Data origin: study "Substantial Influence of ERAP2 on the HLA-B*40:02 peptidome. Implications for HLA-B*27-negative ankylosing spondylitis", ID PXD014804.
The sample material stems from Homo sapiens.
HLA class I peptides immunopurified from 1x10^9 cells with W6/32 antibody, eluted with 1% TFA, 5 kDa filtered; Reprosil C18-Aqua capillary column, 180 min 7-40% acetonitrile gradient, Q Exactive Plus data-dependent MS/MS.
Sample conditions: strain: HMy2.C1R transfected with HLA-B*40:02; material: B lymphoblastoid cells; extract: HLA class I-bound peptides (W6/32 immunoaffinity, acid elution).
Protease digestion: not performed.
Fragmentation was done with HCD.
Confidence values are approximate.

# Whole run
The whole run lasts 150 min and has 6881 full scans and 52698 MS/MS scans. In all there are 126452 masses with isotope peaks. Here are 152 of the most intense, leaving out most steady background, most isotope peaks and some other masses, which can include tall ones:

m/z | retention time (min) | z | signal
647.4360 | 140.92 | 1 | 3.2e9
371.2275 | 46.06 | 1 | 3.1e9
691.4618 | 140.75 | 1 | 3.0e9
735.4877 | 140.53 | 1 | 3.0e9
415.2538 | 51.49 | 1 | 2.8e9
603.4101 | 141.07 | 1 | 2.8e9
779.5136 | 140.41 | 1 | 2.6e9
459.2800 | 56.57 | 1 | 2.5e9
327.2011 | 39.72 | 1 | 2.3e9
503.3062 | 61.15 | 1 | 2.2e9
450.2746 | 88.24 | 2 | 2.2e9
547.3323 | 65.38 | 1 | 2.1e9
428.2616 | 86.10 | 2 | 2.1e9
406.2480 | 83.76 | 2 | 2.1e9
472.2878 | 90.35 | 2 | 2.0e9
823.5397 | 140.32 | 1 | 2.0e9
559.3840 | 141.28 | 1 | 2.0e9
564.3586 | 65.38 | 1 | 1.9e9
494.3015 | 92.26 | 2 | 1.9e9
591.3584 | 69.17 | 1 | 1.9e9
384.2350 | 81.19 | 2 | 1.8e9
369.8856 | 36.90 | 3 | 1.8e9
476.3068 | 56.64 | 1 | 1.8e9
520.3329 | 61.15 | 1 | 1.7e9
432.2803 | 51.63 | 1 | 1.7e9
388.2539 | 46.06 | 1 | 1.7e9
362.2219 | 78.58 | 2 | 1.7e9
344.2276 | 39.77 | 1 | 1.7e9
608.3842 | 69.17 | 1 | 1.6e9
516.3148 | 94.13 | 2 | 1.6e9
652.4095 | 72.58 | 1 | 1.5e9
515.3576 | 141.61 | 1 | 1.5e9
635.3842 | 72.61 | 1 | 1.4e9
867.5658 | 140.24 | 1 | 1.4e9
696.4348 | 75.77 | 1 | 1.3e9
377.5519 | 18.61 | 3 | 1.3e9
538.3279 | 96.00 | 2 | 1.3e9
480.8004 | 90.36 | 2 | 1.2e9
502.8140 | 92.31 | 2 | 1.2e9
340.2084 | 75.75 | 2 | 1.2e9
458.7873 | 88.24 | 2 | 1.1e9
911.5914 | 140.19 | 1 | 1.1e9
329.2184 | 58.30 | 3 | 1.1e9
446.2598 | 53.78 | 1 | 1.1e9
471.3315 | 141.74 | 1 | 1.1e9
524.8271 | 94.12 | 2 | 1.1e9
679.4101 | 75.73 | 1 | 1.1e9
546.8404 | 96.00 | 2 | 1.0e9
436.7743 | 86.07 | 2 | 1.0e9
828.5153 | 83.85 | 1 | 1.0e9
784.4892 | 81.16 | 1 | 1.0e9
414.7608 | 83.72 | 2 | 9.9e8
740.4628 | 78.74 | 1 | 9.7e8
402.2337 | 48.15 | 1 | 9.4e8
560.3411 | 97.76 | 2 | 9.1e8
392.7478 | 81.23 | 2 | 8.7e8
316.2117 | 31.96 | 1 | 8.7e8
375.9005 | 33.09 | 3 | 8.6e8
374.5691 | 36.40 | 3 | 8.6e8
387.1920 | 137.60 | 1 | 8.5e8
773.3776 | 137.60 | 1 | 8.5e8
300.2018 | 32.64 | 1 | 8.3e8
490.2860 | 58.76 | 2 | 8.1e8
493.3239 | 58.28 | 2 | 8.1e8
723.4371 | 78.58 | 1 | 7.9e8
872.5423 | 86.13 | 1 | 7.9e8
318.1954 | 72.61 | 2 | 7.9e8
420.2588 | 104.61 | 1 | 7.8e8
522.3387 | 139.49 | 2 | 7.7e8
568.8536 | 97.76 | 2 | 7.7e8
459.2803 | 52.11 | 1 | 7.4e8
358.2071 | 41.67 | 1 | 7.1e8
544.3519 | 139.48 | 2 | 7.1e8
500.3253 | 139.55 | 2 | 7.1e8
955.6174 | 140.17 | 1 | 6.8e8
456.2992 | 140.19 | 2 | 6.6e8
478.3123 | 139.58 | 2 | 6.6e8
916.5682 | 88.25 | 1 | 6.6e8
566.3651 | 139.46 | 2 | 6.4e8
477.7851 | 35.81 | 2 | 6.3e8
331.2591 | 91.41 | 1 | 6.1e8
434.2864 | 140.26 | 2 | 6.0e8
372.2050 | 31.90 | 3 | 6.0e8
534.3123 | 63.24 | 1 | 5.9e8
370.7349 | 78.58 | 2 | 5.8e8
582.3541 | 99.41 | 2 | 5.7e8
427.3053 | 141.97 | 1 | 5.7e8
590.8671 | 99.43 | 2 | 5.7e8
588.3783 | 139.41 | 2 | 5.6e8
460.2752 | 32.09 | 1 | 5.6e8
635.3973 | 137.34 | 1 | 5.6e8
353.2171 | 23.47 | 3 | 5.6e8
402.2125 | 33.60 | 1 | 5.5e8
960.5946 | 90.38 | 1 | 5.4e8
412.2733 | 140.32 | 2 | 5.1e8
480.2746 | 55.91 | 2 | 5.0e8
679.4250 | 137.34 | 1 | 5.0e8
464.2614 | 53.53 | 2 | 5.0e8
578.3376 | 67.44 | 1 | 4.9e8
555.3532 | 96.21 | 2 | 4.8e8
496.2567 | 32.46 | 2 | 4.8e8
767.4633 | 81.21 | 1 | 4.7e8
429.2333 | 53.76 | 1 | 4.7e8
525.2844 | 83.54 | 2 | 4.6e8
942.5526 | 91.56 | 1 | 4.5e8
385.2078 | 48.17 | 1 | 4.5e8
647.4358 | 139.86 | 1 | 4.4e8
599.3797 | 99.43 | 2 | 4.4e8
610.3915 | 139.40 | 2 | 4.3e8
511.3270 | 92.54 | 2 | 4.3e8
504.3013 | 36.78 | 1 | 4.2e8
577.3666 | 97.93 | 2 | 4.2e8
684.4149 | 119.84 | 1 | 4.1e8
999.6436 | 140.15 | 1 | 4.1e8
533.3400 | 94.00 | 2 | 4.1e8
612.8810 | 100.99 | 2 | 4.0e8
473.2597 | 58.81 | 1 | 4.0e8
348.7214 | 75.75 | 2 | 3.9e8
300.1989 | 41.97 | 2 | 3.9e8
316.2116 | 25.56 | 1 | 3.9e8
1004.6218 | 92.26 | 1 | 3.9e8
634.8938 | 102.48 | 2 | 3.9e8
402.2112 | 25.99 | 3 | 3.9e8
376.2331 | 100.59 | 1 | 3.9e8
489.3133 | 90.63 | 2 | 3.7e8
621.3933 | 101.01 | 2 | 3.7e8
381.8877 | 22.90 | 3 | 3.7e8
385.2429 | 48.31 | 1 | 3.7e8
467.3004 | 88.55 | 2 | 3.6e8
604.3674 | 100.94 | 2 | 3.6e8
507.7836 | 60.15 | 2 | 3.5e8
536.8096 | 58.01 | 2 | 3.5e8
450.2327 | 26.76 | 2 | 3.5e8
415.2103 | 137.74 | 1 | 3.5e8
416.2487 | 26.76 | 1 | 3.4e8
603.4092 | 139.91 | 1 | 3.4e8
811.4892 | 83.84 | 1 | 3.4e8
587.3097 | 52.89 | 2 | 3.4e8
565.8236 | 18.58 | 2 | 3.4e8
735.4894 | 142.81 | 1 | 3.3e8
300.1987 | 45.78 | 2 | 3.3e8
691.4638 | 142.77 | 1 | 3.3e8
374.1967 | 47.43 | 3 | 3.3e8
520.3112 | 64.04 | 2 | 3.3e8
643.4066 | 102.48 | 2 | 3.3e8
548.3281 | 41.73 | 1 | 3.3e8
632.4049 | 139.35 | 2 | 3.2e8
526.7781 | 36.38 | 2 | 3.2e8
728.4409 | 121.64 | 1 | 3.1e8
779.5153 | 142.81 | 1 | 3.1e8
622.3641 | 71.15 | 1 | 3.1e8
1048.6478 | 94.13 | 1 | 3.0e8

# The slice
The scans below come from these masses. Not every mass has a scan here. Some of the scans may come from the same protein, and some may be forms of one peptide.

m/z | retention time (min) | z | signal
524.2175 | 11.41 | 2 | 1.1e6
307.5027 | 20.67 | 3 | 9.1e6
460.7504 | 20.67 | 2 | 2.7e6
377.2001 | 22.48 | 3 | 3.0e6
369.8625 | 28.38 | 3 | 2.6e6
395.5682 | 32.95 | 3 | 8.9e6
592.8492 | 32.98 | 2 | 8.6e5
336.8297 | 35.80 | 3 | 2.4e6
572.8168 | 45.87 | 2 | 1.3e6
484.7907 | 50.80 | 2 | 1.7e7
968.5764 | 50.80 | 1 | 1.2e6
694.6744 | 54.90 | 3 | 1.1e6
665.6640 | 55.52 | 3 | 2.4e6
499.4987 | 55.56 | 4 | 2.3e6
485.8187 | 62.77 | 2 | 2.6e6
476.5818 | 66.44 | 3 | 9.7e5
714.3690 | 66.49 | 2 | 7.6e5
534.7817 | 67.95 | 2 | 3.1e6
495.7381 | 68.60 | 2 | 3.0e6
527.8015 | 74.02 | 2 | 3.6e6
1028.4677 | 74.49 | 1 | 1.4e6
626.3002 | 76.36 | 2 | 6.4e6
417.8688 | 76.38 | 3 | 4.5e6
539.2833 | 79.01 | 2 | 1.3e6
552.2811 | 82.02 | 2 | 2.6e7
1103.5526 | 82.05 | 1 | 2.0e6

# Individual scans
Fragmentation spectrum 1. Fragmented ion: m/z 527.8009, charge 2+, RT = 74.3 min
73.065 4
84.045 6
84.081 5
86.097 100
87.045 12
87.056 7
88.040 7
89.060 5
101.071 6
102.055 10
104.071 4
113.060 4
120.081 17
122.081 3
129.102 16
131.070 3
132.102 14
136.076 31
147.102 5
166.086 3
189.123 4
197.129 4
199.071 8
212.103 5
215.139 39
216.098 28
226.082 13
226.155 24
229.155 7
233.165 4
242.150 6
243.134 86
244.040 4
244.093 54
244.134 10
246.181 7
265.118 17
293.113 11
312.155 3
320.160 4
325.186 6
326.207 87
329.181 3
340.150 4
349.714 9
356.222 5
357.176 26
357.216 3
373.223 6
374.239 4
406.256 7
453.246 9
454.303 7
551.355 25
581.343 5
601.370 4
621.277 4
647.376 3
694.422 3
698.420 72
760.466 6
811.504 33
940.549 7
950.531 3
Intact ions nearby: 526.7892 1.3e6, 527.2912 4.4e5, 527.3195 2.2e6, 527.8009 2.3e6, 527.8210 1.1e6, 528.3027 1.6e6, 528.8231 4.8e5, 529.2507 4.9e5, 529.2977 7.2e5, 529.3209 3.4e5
Peak assignments:
132.102: y1
229.155: y2
326.207: y3
454.303: y4
551.355: y5
698.420: y6
349.714: y6++
811.504: y7
406.256: y7++
940.549: y8
244.093: b2
357.176: b3
226.082: b2-H2O
340.150: b3-NH3
453.246: b8-H2O++
87.056: a1
216.098: a2
329.181: a3
215.139: int(EI-CO)
226.155: int(PK)
243.134: int(EI)
373.223: int(FPK)
84.045: E-H2O immonium
84.081: K-NH3 immonium
86.097: L/I immonium
102.055: E immonium
120.081: F immonium
Proposed sequence: NEIFPKPPL - 0.99
Source protein: Zinc finger protein 518A (ZNF518A, Q6AHZ1)

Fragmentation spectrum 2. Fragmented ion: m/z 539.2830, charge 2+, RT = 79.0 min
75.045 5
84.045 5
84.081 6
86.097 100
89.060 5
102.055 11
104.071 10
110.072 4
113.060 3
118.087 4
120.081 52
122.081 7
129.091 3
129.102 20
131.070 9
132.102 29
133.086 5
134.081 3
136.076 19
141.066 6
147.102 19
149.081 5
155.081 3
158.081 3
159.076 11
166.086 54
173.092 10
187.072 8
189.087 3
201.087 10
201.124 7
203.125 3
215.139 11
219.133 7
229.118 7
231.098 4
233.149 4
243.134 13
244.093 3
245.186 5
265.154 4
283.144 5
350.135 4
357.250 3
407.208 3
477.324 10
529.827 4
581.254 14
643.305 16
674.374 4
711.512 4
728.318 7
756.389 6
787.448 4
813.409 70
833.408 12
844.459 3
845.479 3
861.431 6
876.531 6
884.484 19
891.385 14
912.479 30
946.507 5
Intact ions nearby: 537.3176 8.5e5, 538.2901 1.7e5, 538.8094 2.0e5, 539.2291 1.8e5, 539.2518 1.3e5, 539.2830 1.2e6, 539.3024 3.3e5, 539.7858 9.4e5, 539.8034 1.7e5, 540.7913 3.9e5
Peak assignments:
166.086: y1
265.154: y2
643.305: b5
756.389: b6
813.409: b7
407.208: b7++
912.479: b8
884.484: a8
201.124: int(DL-CO)
215.139: int(EL-CO)
229.118: int(DL)
243.134: int(EL)
84.045: E-H2O immonium
86.097: L/I immonium
102.055: E immonium
120.081: F immonium
Proposed sequence: RELEDLGVF - 0.90
Source protein: ATPase family AAA domain-containing protein 2 (ATAD2, Q6PL18)

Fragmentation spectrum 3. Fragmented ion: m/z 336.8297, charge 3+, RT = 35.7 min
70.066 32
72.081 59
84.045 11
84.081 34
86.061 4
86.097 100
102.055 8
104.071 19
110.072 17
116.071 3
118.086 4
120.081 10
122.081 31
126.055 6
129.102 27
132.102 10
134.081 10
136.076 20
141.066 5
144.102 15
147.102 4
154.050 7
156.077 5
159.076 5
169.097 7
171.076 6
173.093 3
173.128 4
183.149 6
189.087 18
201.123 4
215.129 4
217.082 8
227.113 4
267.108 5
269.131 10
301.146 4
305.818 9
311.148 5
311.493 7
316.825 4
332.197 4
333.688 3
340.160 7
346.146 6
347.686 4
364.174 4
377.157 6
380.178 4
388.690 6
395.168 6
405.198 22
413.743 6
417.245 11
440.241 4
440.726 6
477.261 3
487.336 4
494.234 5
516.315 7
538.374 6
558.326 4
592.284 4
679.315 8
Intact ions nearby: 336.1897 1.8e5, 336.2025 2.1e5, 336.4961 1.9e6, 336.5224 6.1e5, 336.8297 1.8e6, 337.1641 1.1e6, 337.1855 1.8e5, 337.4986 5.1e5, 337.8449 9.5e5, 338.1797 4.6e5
Peak assignments:
156.077: y1
227.113: y2
364.174: y3
477.261: y4
592.284: y5
679.315: y6
340.160: y6++
217.082: b2
189.087: a2
84.045: E-H2O immonium
86.097: L/I immonium
102.055: E immonium
110.072: H immonium
Proposed sequence: SELSDLHAH - 0.99
Source protein: Hemoglobin subunit alpha (HBA, P01966, Bos taurus) (or a close relative), a common contaminant

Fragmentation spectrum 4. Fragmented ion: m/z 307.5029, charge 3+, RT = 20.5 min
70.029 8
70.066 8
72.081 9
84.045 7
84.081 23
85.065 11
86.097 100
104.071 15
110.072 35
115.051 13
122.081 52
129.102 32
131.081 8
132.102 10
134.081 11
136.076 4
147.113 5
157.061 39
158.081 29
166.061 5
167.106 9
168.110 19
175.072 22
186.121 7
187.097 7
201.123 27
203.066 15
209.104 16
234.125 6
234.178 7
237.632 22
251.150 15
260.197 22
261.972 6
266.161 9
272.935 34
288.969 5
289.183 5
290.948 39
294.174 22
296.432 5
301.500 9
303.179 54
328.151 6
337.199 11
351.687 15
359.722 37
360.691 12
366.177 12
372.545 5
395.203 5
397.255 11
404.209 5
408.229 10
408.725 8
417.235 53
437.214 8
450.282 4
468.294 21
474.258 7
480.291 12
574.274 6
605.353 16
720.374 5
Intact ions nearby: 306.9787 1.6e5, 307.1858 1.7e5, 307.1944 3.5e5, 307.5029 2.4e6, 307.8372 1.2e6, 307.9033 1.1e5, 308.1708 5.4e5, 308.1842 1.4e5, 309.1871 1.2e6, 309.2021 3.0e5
Peak assignments:
132.102: y1
260.197: y2
397.255: y3
468.294: y4
605.353: y5
303.179: y5++
359.722: y6++
417.235: y7++
203.066: b2
395.203: b7++
450.282: y4-H2O
408.229: y7-H2O++
408.725: y7-NH3++
175.072: a2
301.500: precursor-H2O+++
337.199: int(AHK)
366.177: int(DLH)
437.214: int(DLHA)
474.258: int(HAHK)
84.081: K-NH3 immonium
86.097: L/I immonium
110.072: H immonium
Proposed sequence: SDLHAHKL - 0.99
Source protein: Hemoglobin subunit alpha (HBA, P01966, Bos taurus) (or a close relative), a common contaminant

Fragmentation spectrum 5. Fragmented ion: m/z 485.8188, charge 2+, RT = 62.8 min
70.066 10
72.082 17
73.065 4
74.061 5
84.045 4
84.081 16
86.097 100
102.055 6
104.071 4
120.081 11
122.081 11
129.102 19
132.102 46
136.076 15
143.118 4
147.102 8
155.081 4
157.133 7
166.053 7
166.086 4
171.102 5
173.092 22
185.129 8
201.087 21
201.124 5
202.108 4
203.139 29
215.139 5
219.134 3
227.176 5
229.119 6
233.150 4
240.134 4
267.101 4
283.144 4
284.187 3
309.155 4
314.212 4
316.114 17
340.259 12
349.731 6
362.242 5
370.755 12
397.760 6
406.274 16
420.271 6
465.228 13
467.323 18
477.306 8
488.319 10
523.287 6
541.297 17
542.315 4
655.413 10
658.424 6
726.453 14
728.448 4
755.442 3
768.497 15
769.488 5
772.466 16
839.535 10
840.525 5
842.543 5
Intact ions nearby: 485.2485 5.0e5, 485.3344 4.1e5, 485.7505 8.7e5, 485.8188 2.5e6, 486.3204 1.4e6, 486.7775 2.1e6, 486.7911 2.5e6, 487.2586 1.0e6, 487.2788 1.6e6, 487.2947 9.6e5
Peak assignments:
132.102: y1
203.139: y2
842.543: y8
655.413: b6
768.497: b7
839.535: b8
420.271: b8++
185.129: y2-H2O
542.315: y5-NH3
477.306: precursor-NH3++
72.082: V immonium
84.081: K-NH3 immonium
86.097: L/I immonium
Proposed sequence: KLAVKDIAI - 0.45; alternatively KEKVGILAI - 0.30; alternatively TAGKLLALAL - 0.10; alternatively something else - 0.15
More than one peptide fits the precursor and some of the fragments.

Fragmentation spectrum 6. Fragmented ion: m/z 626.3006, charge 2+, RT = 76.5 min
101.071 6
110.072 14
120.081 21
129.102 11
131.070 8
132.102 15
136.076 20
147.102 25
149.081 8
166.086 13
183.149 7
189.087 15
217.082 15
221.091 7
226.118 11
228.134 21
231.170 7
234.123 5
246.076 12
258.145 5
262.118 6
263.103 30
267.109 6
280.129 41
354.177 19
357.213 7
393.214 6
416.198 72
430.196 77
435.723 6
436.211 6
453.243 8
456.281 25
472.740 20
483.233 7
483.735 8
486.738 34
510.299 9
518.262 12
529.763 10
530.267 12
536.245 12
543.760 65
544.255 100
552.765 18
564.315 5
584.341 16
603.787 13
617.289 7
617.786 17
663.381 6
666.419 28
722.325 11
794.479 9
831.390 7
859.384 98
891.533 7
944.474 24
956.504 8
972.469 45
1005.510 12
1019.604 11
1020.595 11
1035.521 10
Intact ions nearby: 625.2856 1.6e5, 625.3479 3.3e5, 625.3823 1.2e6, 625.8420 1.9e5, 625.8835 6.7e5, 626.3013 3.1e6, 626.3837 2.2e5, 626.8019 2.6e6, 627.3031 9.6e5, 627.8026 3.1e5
Peak assignments:
166.086: y1
280.129: y2
393.214: y3
530.267: y4
1035.521: y7
518.262: y7++
217.082: b2
536.245: b4
722.325: b5
859.384: b6
430.196: b6++
972.469: b7
486.738: b7++
543.760: b8++
262.118: y2-H2O
263.103: y2-NH3
189.087: a2
831.390: a6
944.474: a7
617.289: precursor-H2O++
617.786: precursor-NH3++
228.134: int(IN)
110.072: H immonium
120.081: F immonium
136.076: Y immonium
Proposed sequence: SEYRWHINF - 0.99
Source protein: Stearoyl-CoA desaturase (SCD, O00767)

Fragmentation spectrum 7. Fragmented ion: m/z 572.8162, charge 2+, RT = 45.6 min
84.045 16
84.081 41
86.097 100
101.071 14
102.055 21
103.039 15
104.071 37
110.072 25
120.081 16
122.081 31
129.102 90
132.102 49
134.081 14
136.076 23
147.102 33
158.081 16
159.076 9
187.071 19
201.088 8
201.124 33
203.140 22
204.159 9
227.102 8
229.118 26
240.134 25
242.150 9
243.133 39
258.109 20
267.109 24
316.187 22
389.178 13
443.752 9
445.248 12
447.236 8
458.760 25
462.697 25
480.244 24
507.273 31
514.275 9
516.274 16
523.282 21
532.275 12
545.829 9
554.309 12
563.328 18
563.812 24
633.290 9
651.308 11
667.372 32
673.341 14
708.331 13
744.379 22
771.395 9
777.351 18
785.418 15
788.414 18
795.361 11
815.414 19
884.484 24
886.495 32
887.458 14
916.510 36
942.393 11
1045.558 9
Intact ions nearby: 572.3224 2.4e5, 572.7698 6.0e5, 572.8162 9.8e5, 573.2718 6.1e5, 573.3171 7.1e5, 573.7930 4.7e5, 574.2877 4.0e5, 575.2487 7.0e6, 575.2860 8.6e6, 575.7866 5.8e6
Peak assignments:
132.102: y1
788.414: y6
916.510: y7
458.760: y7++
1045.558: y8
523.282: y8++
229.118: b2
771.395: b6
884.484: b7
507.273: b8++
243.133: y2-H2O
514.275: y8-H2O++
201.124: a2
563.812: precursor-H2O++
84.045: E-H2O immonium
84.081: K-NH3 immonium
86.097: L/I immonium
102.055: E immonium
Proposed sequence: VEKERELEL - 0.99
Source protein: Coiled-coil domain-containing protein 69 (CCDC69, A6NI79)

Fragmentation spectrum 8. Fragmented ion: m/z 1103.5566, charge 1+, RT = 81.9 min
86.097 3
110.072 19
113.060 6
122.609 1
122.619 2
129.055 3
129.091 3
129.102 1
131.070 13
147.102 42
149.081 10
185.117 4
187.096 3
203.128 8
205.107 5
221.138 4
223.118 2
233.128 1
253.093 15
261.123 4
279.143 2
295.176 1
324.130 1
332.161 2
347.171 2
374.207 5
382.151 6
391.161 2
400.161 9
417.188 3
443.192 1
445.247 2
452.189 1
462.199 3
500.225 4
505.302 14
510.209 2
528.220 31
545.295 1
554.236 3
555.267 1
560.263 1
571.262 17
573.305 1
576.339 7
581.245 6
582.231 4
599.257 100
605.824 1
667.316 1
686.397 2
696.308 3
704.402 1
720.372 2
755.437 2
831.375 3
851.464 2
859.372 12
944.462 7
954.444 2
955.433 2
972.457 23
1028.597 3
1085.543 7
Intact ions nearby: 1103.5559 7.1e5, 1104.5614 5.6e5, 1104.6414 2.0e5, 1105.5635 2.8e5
Peak assignments:
505.302: y4
576.339: y5
704.402: y6
851.464: y7
253.093: b2
400.161: b3
528.220: b4
599.257: b5
696.308: b6
859.372: b7
972.457: b8
510.209: b4-H2O
581.245: b5-H2O
582.231: b5-NH3
954.444: b8-H2O
955.433: b8-NH3
500.225: a4
571.262: a5
831.375: a7
944.462: a8
1085.543: precursor-H2O
233.128: int(PY-CO)
261.123: int(PY)
332.161: int(APY)
347.171: int(FQA)
374.207: int(PYL)
391.161: int(DFQ)
445.247: int(APYL)
462.199: int(DFQA)
86.097: L/I immonium
110.072: H immonium
Proposed sequence: HDFQAPYLL - 0.99
Source protein: MICOS complex subunit MIC10 (MICOS10, Q5TGZ0)

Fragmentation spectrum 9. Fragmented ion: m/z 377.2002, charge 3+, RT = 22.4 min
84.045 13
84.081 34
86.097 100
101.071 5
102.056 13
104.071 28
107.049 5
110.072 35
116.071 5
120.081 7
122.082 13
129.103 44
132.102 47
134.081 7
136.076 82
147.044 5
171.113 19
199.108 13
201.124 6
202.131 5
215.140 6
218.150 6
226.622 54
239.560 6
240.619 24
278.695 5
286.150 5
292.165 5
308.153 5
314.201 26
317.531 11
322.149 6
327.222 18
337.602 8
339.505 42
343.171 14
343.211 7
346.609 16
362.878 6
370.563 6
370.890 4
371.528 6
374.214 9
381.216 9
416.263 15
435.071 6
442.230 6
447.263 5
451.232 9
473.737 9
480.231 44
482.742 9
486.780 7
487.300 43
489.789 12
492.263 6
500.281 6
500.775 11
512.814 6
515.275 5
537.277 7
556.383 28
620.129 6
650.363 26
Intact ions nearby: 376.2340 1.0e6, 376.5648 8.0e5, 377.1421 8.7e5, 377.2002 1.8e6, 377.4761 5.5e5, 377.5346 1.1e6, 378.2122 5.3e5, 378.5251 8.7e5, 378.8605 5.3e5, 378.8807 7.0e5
Peak assignments:
132.102: y1
416.263: y3
487.300: y4
650.363: y5
286.150: b2
343.171: b3
480.231: b4
240.619: b4++
322.149: b5++
371.528: precursor-NH3+++
84.045: E-H2O immonium
86.097: L/I immonium
101.071: Q immonium
102.056: E immonium
110.072: H immonium
136.076: Y immonium
Proposed sequence: REGHYAQRL - 0.99
Source protein: Histone H2A-Bbd type 1 (H2AB1, P0C5Y9) (or a close relative)

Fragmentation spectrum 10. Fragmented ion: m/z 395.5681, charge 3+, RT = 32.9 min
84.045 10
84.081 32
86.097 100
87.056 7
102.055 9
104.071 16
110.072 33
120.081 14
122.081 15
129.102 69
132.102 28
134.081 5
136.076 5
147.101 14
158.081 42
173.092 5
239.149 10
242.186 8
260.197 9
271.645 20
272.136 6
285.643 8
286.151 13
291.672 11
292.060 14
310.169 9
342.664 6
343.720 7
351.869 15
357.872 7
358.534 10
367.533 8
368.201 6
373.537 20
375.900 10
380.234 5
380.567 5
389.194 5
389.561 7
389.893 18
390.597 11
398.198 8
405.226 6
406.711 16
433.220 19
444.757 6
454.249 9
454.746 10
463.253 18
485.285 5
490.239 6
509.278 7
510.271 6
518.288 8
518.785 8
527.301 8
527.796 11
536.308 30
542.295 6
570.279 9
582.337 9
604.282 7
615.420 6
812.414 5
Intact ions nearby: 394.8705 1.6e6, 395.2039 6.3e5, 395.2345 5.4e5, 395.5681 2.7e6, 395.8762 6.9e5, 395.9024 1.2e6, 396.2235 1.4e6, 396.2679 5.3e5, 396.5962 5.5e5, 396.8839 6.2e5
Peak assignments:
132.102: y1
260.197: y2
615.420: y5
286.151: b2
433.220: b3
570.279: b4
285.643: b4++
342.664: b5++
812.414: b6
406.711: b6++
463.253: b7++
527.301: b8++
242.186: y2-H2O
398.198: b6-NH3++
454.249: b7-H2O++
518.785: b8-NH3++
405.226: a3
389.561: precursor-H2O+++
389.893: precursor-NH3+++
84.045: E-H2O immonium
84.081: K-NH3 immonium
86.097: L/I immonium
87.056: N immonium
102.055: E immonium
110.072: H immonium
120.081: F immonium
Proposed sequence: REFHNKLKL - 0.99
Source protein: Protein LSM14 homolog A (LSM14A, Q8ND56)

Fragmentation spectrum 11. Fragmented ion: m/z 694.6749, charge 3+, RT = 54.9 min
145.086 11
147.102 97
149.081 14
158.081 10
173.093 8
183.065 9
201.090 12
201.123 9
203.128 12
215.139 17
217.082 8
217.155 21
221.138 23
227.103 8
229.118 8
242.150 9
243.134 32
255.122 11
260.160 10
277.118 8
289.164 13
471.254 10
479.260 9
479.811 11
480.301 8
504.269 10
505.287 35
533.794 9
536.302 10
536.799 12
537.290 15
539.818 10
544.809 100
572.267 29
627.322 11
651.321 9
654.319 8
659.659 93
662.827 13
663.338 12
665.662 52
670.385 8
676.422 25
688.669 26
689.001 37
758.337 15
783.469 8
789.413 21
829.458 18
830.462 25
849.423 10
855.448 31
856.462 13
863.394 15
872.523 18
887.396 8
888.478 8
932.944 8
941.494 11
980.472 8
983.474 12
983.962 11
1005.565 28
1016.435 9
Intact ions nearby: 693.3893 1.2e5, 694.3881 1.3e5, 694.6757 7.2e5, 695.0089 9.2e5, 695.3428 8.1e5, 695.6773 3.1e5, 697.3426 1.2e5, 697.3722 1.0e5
Peak assignments:
758.337: y6
887.396: y7
1016.435: y8
863.394: y13++
201.123: b2
533.794: b8++
662.827: b10++
932.944: y14-NH3++
983.474: y15-NH3++
654.319: b10-NH3++
849.423: b13-NH3++
980.472: b15-NH3++
688.669: precursor-H2O+++
689.001: precursor-NH3+++
Proposed sequence: VTRYIYNREEYARFDS - 0.90
Source protein: HLA class II histocompatibility antigen, DQ beta 1 chain (HLA-DQB1, P01920)

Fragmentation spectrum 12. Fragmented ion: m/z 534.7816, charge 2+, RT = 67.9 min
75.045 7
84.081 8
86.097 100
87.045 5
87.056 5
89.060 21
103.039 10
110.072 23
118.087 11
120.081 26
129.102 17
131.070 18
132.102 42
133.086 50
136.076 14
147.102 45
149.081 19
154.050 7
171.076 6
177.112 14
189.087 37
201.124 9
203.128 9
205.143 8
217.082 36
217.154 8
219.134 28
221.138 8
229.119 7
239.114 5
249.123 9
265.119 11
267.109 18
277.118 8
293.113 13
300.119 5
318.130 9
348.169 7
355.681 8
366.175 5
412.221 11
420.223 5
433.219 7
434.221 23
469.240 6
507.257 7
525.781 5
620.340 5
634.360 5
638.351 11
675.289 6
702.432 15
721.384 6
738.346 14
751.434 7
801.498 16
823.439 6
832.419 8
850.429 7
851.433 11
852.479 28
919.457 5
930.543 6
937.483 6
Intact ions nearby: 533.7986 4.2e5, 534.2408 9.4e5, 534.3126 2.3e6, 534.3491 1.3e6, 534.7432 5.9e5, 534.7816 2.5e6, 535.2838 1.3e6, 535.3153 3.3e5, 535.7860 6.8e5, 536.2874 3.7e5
Peak assignments:
132.102: y1
219.134: y2
638.351: y6
751.434: y7
852.479: y8
217.082: b2
318.130: b3
850.429: b8
469.240: b9++
201.124: y2-H2O
620.340: y6-H2O
300.119: b3-H2O
832.419: b8-H2O
919.457: b9-H2O
189.087: a2
525.781: precursor-H2O++
420.223: int(KGSF)
84.081: K-NH3 immonium
86.097: L/I immonium
120.081: F immonium
Proposed sequence: SETLKGSFSL - 0.99
Source protein: Tyrosine-protein kinase Lyn (LYN, P07948)

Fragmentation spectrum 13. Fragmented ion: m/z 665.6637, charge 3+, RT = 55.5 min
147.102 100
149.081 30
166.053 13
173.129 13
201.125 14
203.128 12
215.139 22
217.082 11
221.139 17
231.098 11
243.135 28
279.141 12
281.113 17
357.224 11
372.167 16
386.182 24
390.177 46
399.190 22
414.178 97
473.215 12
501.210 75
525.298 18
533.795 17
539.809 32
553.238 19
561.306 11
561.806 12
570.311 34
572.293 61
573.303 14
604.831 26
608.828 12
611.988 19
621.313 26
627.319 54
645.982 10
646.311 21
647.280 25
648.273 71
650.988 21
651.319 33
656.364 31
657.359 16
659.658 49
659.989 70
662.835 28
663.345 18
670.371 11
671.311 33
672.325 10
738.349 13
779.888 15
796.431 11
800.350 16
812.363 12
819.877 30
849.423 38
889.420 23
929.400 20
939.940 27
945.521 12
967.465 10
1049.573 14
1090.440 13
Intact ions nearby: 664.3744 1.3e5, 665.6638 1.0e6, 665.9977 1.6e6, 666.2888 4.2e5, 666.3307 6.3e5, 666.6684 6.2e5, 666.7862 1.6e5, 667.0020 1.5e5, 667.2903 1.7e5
Compared with scan 11, the neutral mass is about 87.03 Da lighter. Shared peaks include that scan's b2, b8++ and b10++. Moved by the same mass, divided by the ion's charge: scan 11's y6 to 671.311 (y5 here), y7 to 800.350 (y6 here), y8 to 929.400 (y7 here), y13++ to 819.877 (y12++ here).
Peak assignments:
281.113: y2
671.311: y5
800.350: y6
929.400: y7
738.349: y11++
819.877: y12++
201.125: b2
357.224: b3
796.431: b6
533.795: b8++
662.835: b10++
779.888: b12++
889.420: y13-NH3++
939.940: y14-NH3++
849.423: b13-NH3++
173.129: a2
659.658: precursor-H2O+++
659.989: precursor-NH3+++
Proposed sequence: VTRYIYNREEYARFD - 0.99
Source protein: HLA class II histocompatibility antigen, DQ beta 1 chain (HLA-DQB1, P01920)

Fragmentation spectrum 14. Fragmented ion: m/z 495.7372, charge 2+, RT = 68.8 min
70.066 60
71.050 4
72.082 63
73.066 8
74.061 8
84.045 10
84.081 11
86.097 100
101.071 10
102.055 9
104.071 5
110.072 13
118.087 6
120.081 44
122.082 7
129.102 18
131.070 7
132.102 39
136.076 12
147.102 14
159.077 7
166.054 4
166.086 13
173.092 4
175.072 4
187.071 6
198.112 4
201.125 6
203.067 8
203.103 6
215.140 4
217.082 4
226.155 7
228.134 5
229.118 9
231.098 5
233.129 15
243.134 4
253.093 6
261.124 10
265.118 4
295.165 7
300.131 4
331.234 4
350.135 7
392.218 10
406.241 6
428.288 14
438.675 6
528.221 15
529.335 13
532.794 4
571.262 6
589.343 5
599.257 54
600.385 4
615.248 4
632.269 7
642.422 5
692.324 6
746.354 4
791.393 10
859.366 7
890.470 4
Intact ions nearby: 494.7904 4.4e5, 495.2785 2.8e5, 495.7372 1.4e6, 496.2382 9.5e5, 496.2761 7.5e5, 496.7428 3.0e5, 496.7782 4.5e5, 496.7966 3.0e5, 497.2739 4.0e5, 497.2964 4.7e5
Against scan 8, the neutral mass is about 113.09 Da lighter. Recurring here: scan 8's b2, b4, b5 and b7. Moved by the same mass: that scan's y4 to 392.218 (y3 here).
Peak assignments:
132.102: y1
295.165: y2
392.218: y3
253.093: b2
528.221: b4
599.257: b5
300.131: b5++
859.366: b7
571.262: a5
233.129: int(PY-CO)
261.124: int(PY)
70.066: P immonium
84.045: Q-NH3 immonium
86.097: L/I immonium
101.071: Q immonium
110.072: H immonium
120.081: F immonium
136.076: Y immonium
Proposed sequence: HDFQAPYL - 0.99
Source protein: MICOS complex subunit MIC10 (MICOS10, Q5TGZ0)

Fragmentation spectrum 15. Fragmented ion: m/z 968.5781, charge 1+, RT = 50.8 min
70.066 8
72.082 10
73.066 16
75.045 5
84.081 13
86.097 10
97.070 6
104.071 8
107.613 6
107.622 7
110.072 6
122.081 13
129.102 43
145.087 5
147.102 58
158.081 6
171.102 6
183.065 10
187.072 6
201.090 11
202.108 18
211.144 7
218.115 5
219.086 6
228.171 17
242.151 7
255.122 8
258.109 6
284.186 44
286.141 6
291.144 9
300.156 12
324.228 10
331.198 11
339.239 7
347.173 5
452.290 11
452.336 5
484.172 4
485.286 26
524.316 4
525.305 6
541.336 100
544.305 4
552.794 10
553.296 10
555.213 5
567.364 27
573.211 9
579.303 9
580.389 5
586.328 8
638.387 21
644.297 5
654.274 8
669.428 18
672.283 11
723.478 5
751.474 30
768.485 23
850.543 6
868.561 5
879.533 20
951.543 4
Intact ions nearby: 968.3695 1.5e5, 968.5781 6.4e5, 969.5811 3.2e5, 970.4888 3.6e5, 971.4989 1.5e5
Peak assignments:
218.115: y2
331.198: y3
541.336: y5
669.428: y6
201.090: b2
300.156: b3
525.305: b5
638.387: b6
751.474: b7
879.533: b8
524.316: y5-NH3
723.478: a7
324.228: int(PIL)
339.239: int(KPI)
452.290: int(PILQ)
70.066: P immonium
72.082: V immonium
84.081: K-NH3 immonium
86.097: L/I immonium
Proposed sequence: AEVKPILQA - 0.99
Source protein: Cytoplasmic tRNA 2-thiolation protein 2 (CTU2, Q2VPK5)

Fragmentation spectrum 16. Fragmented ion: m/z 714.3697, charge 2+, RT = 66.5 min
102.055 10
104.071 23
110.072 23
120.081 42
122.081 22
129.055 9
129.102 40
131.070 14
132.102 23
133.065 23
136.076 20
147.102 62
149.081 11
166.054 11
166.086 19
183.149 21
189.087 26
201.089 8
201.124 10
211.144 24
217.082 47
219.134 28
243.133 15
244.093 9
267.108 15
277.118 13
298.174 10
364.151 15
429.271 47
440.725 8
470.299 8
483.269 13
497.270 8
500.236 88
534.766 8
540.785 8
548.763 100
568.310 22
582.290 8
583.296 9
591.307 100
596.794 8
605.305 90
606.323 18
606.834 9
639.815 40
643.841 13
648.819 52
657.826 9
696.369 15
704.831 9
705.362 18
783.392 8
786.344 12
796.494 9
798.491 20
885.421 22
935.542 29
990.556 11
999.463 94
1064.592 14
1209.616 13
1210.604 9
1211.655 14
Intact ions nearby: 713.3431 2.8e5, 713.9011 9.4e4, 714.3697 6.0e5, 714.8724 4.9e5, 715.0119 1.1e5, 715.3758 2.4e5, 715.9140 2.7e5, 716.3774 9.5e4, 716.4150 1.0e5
Peak assignments:
132.102: y1
219.134: y2
429.271: y4
935.542: y8
1064.592: y9
1211.655: y10
217.082: b2
364.151: b3
885.421: b7
999.463: b8
500.236: b8++
548.763: b9++
605.305: b10++
648.819: b11++
201.124: y2-H2O
596.794: b10-NH3++
639.815: b11-H2O++
189.087: a2
705.362: precursor-H2O++
183.149: int(PL-CO)
211.144: int(PL)
267.108: int(EH)
277.118: int(EF)
298.174: int(PLS)
102.055: E immonium
110.072: H immonium
120.081: F immonium
Proposed sequence: SEFEHRVNPLSL - 0.99
Source protein: 26S proteasome non-ATPase regulatory subunit 13 (PSMD13, Q9UNM6)

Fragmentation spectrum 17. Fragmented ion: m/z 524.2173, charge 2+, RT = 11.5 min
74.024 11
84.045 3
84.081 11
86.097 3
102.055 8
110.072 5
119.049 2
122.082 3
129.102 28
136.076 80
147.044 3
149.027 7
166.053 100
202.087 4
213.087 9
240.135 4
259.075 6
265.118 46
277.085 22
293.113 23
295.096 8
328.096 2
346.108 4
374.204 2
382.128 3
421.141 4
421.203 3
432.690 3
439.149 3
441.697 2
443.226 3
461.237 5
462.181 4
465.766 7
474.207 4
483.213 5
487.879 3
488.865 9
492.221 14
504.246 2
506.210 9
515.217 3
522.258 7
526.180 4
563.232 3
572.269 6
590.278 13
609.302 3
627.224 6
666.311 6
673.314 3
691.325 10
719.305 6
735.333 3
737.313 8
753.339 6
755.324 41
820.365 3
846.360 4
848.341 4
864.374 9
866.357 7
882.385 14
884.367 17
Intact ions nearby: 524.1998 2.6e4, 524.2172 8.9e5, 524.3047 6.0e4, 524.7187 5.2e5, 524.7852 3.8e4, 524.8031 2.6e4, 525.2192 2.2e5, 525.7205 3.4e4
Peak assignments:
166.053: y1
295.096: y2
382.128: y3
439.149: y4
526.180: y5
627.224: y6
755.324: y7
884.367: y8
293.113: b2
522.258: b4
666.311: b6
753.339: b7
882.385: b8
441.697: b8++
277.085: y2-H2O
421.141: y4-H2O
462.181: y5-CH4SO
563.232: y6-CH4SO
691.325: y7-CH4SO
737.313: y7-H2O
820.365: y8-CH4SO
866.357: y8-H2O
504.246: b4-H2O
735.333: b7-H2O
864.374: b8-H2O
432.690: b8-H2O++
265.118: a2
492.221: precursor-CH4SO++
515.217: precursor-H2O++
374.204: int(KTSG)
84.045: E-H2O immonium
84.081: K-NH3 immonium
102.055: E immonium
136.076: Y immonium
Proposed sequence: YEKTSGSEM(+15.99) - 0.99
Source protein: Putative neutrophil cytosol factor 1B (NCF1B, A6NI72) (or a close relative)

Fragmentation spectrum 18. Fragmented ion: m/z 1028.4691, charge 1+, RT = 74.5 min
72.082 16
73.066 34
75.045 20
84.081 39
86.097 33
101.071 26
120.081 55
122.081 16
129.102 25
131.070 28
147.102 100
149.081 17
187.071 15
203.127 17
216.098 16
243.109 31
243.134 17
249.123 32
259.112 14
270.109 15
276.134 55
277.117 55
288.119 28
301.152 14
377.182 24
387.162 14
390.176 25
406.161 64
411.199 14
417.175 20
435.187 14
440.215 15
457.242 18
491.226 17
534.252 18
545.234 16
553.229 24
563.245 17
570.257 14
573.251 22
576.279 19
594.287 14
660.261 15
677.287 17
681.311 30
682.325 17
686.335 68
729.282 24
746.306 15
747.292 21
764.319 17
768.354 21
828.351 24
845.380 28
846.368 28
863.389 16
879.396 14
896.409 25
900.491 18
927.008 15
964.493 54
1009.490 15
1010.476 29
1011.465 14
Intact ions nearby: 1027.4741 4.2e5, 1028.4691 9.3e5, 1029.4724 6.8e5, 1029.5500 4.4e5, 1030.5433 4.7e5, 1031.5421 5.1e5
Peak assignments:
594.287: y5
187.071: b2
288.119: b3
435.187: b4
563.245: b5
677.287: b6
764.319: b7
863.389: b8
576.279: y5-H2O
417.175: b4-H2O
545.234: b5-H2O
660.261: b6-NH3
746.306: b7-H2O
747.292: b7-NH3
845.380: b8-H2O
846.368: b8-NH3
301.152: int(NSV)
377.182: int(TFQ)
390.176: int(FQN)
491.226: int(TFQN)
72.082: V immonium
101.071: Q immonium
120.081: F immonium
Proposed sequence: GETFQNSVF - 0.99
Source protein: Stearoyl-CoA desaturase (SCD, O00767)

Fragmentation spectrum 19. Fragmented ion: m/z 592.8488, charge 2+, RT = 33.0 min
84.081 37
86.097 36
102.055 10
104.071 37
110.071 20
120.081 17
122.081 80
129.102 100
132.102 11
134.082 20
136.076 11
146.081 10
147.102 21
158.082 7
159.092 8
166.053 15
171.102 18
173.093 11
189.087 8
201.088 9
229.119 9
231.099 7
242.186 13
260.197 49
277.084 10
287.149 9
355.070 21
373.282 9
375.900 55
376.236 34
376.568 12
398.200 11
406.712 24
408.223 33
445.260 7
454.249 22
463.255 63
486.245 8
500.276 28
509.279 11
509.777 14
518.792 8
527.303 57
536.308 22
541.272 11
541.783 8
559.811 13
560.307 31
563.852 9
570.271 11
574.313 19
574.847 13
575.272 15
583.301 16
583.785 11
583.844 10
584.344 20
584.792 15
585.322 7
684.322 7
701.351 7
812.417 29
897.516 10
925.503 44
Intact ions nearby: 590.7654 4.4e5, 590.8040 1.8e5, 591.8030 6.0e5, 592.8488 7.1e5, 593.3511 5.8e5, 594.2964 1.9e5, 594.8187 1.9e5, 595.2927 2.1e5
The same neutral mass as scan 10, at another charge and at about the same time. Recurring here: that scan's b6, b6++, b7++, b8++, y1 and y2.
Peak assignments:
132.102: y1
260.197: y2
373.282: y3
684.322: b5
812.417: b6
406.712: b6++
925.503: b7
463.255: b7++
527.303: b8++
242.186: y2-H2O
398.200: b6-NH3++
454.249: b7-H2O++
518.792: b8-NH3++
583.844: precursor-H2O++
84.081: K-NH3 immonium
86.097: L/I immonium
102.055: E immonium
110.071: H immonium
120.081: F immonium
Proposed sequence: REFHNKLKL - 0.99
Source protein: Protein LSM14 homolog A (LSM14A, Q8ND56)

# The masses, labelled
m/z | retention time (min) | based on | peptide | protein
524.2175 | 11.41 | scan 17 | YEKTSGSEM(+15.99) | NCF1B (or a close relative)
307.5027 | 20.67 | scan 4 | SDLHAHKL | HBA of Bos taurus (or a close relative), a contaminant
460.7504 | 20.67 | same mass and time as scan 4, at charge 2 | SDLHAHKL | HBA of Bos taurus (or a close relative), a contaminant
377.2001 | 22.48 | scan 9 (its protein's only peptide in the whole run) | REGHYAQRL | H2AB1 (or a close relative) (rests on one peptide)
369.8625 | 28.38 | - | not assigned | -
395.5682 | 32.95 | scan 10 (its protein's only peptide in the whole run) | REFHNKLKL | LSM14A (rests on one peptide)
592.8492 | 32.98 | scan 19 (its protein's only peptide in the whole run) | REFHNKLKL | LSM14A (rests on one peptide)
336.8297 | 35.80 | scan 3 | SELSDLHAH | HBA of Bos taurus (or a close relative), a contaminant
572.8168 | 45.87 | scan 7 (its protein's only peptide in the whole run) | VEKERELEL | CCDC69 (rests on one peptide)
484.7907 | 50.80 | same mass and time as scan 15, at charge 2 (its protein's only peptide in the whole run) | AEVKPILQA | CTU2 (rests on one peptide)
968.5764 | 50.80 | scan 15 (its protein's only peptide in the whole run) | AEVKPILQA | CTU2 (rests on one peptide)
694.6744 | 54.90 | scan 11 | VTRYIYNREEYARFDS | HLA-DQB1
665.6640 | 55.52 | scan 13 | VTRYIYNREEYARFD | HLA-DQB1
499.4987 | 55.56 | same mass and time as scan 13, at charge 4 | VTRYIYNREEYARFD | HLA-DQB1
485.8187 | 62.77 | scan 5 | KLAVKDIAI (only a guess) | -
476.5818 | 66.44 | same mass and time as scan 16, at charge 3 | SEFEHRVNPLSL | PSMD13
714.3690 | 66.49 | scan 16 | SEFEHRVNPLSL | PSMD13
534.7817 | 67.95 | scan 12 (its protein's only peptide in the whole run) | SETLKGSFSL | LYN (rests on one peptide)
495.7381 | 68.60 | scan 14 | HDFQAPYL | MICOS10
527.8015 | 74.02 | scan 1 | NEIFPKPPL | ZNF518A
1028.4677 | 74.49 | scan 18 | GETFQNSVF | SCD
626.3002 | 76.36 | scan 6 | SEYRWHINF | SCD
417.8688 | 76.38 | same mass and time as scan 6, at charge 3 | SEYRWHINF | SCD
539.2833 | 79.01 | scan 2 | RELEDLGVF | ATAD2
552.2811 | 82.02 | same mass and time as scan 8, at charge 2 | HDFQAPYLL | MICOS10
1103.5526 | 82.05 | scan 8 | HDFQAPYLL | MICOS10

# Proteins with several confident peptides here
- Scans 3 and 4: 2 peptides of Hemoglobin subunit alpha (HBA, P01966, Bos taurus), a common contaminant. These scans cover residues 82-92 of its 142 residues.
- Scans 6 and 18: 2 peptides of Stearoyl-CoA desaturase (SCD, O00767). These scans cover residues 239-247 and 311-319 of its 359 residues.
- Scans 8 and 14: 2 peptides of MICOS complex subunit MIC10 (MICOS10, Q5TGZ0). These scans cover residues 60-68 of its 78 residues.
- Scans 11 and 13: 2 peptides of HLA class II histocompatibility antigen, DQ beta 1 chain (HLA-DQB1, P01920). These scans cover residues 59-74 of its 261 residues.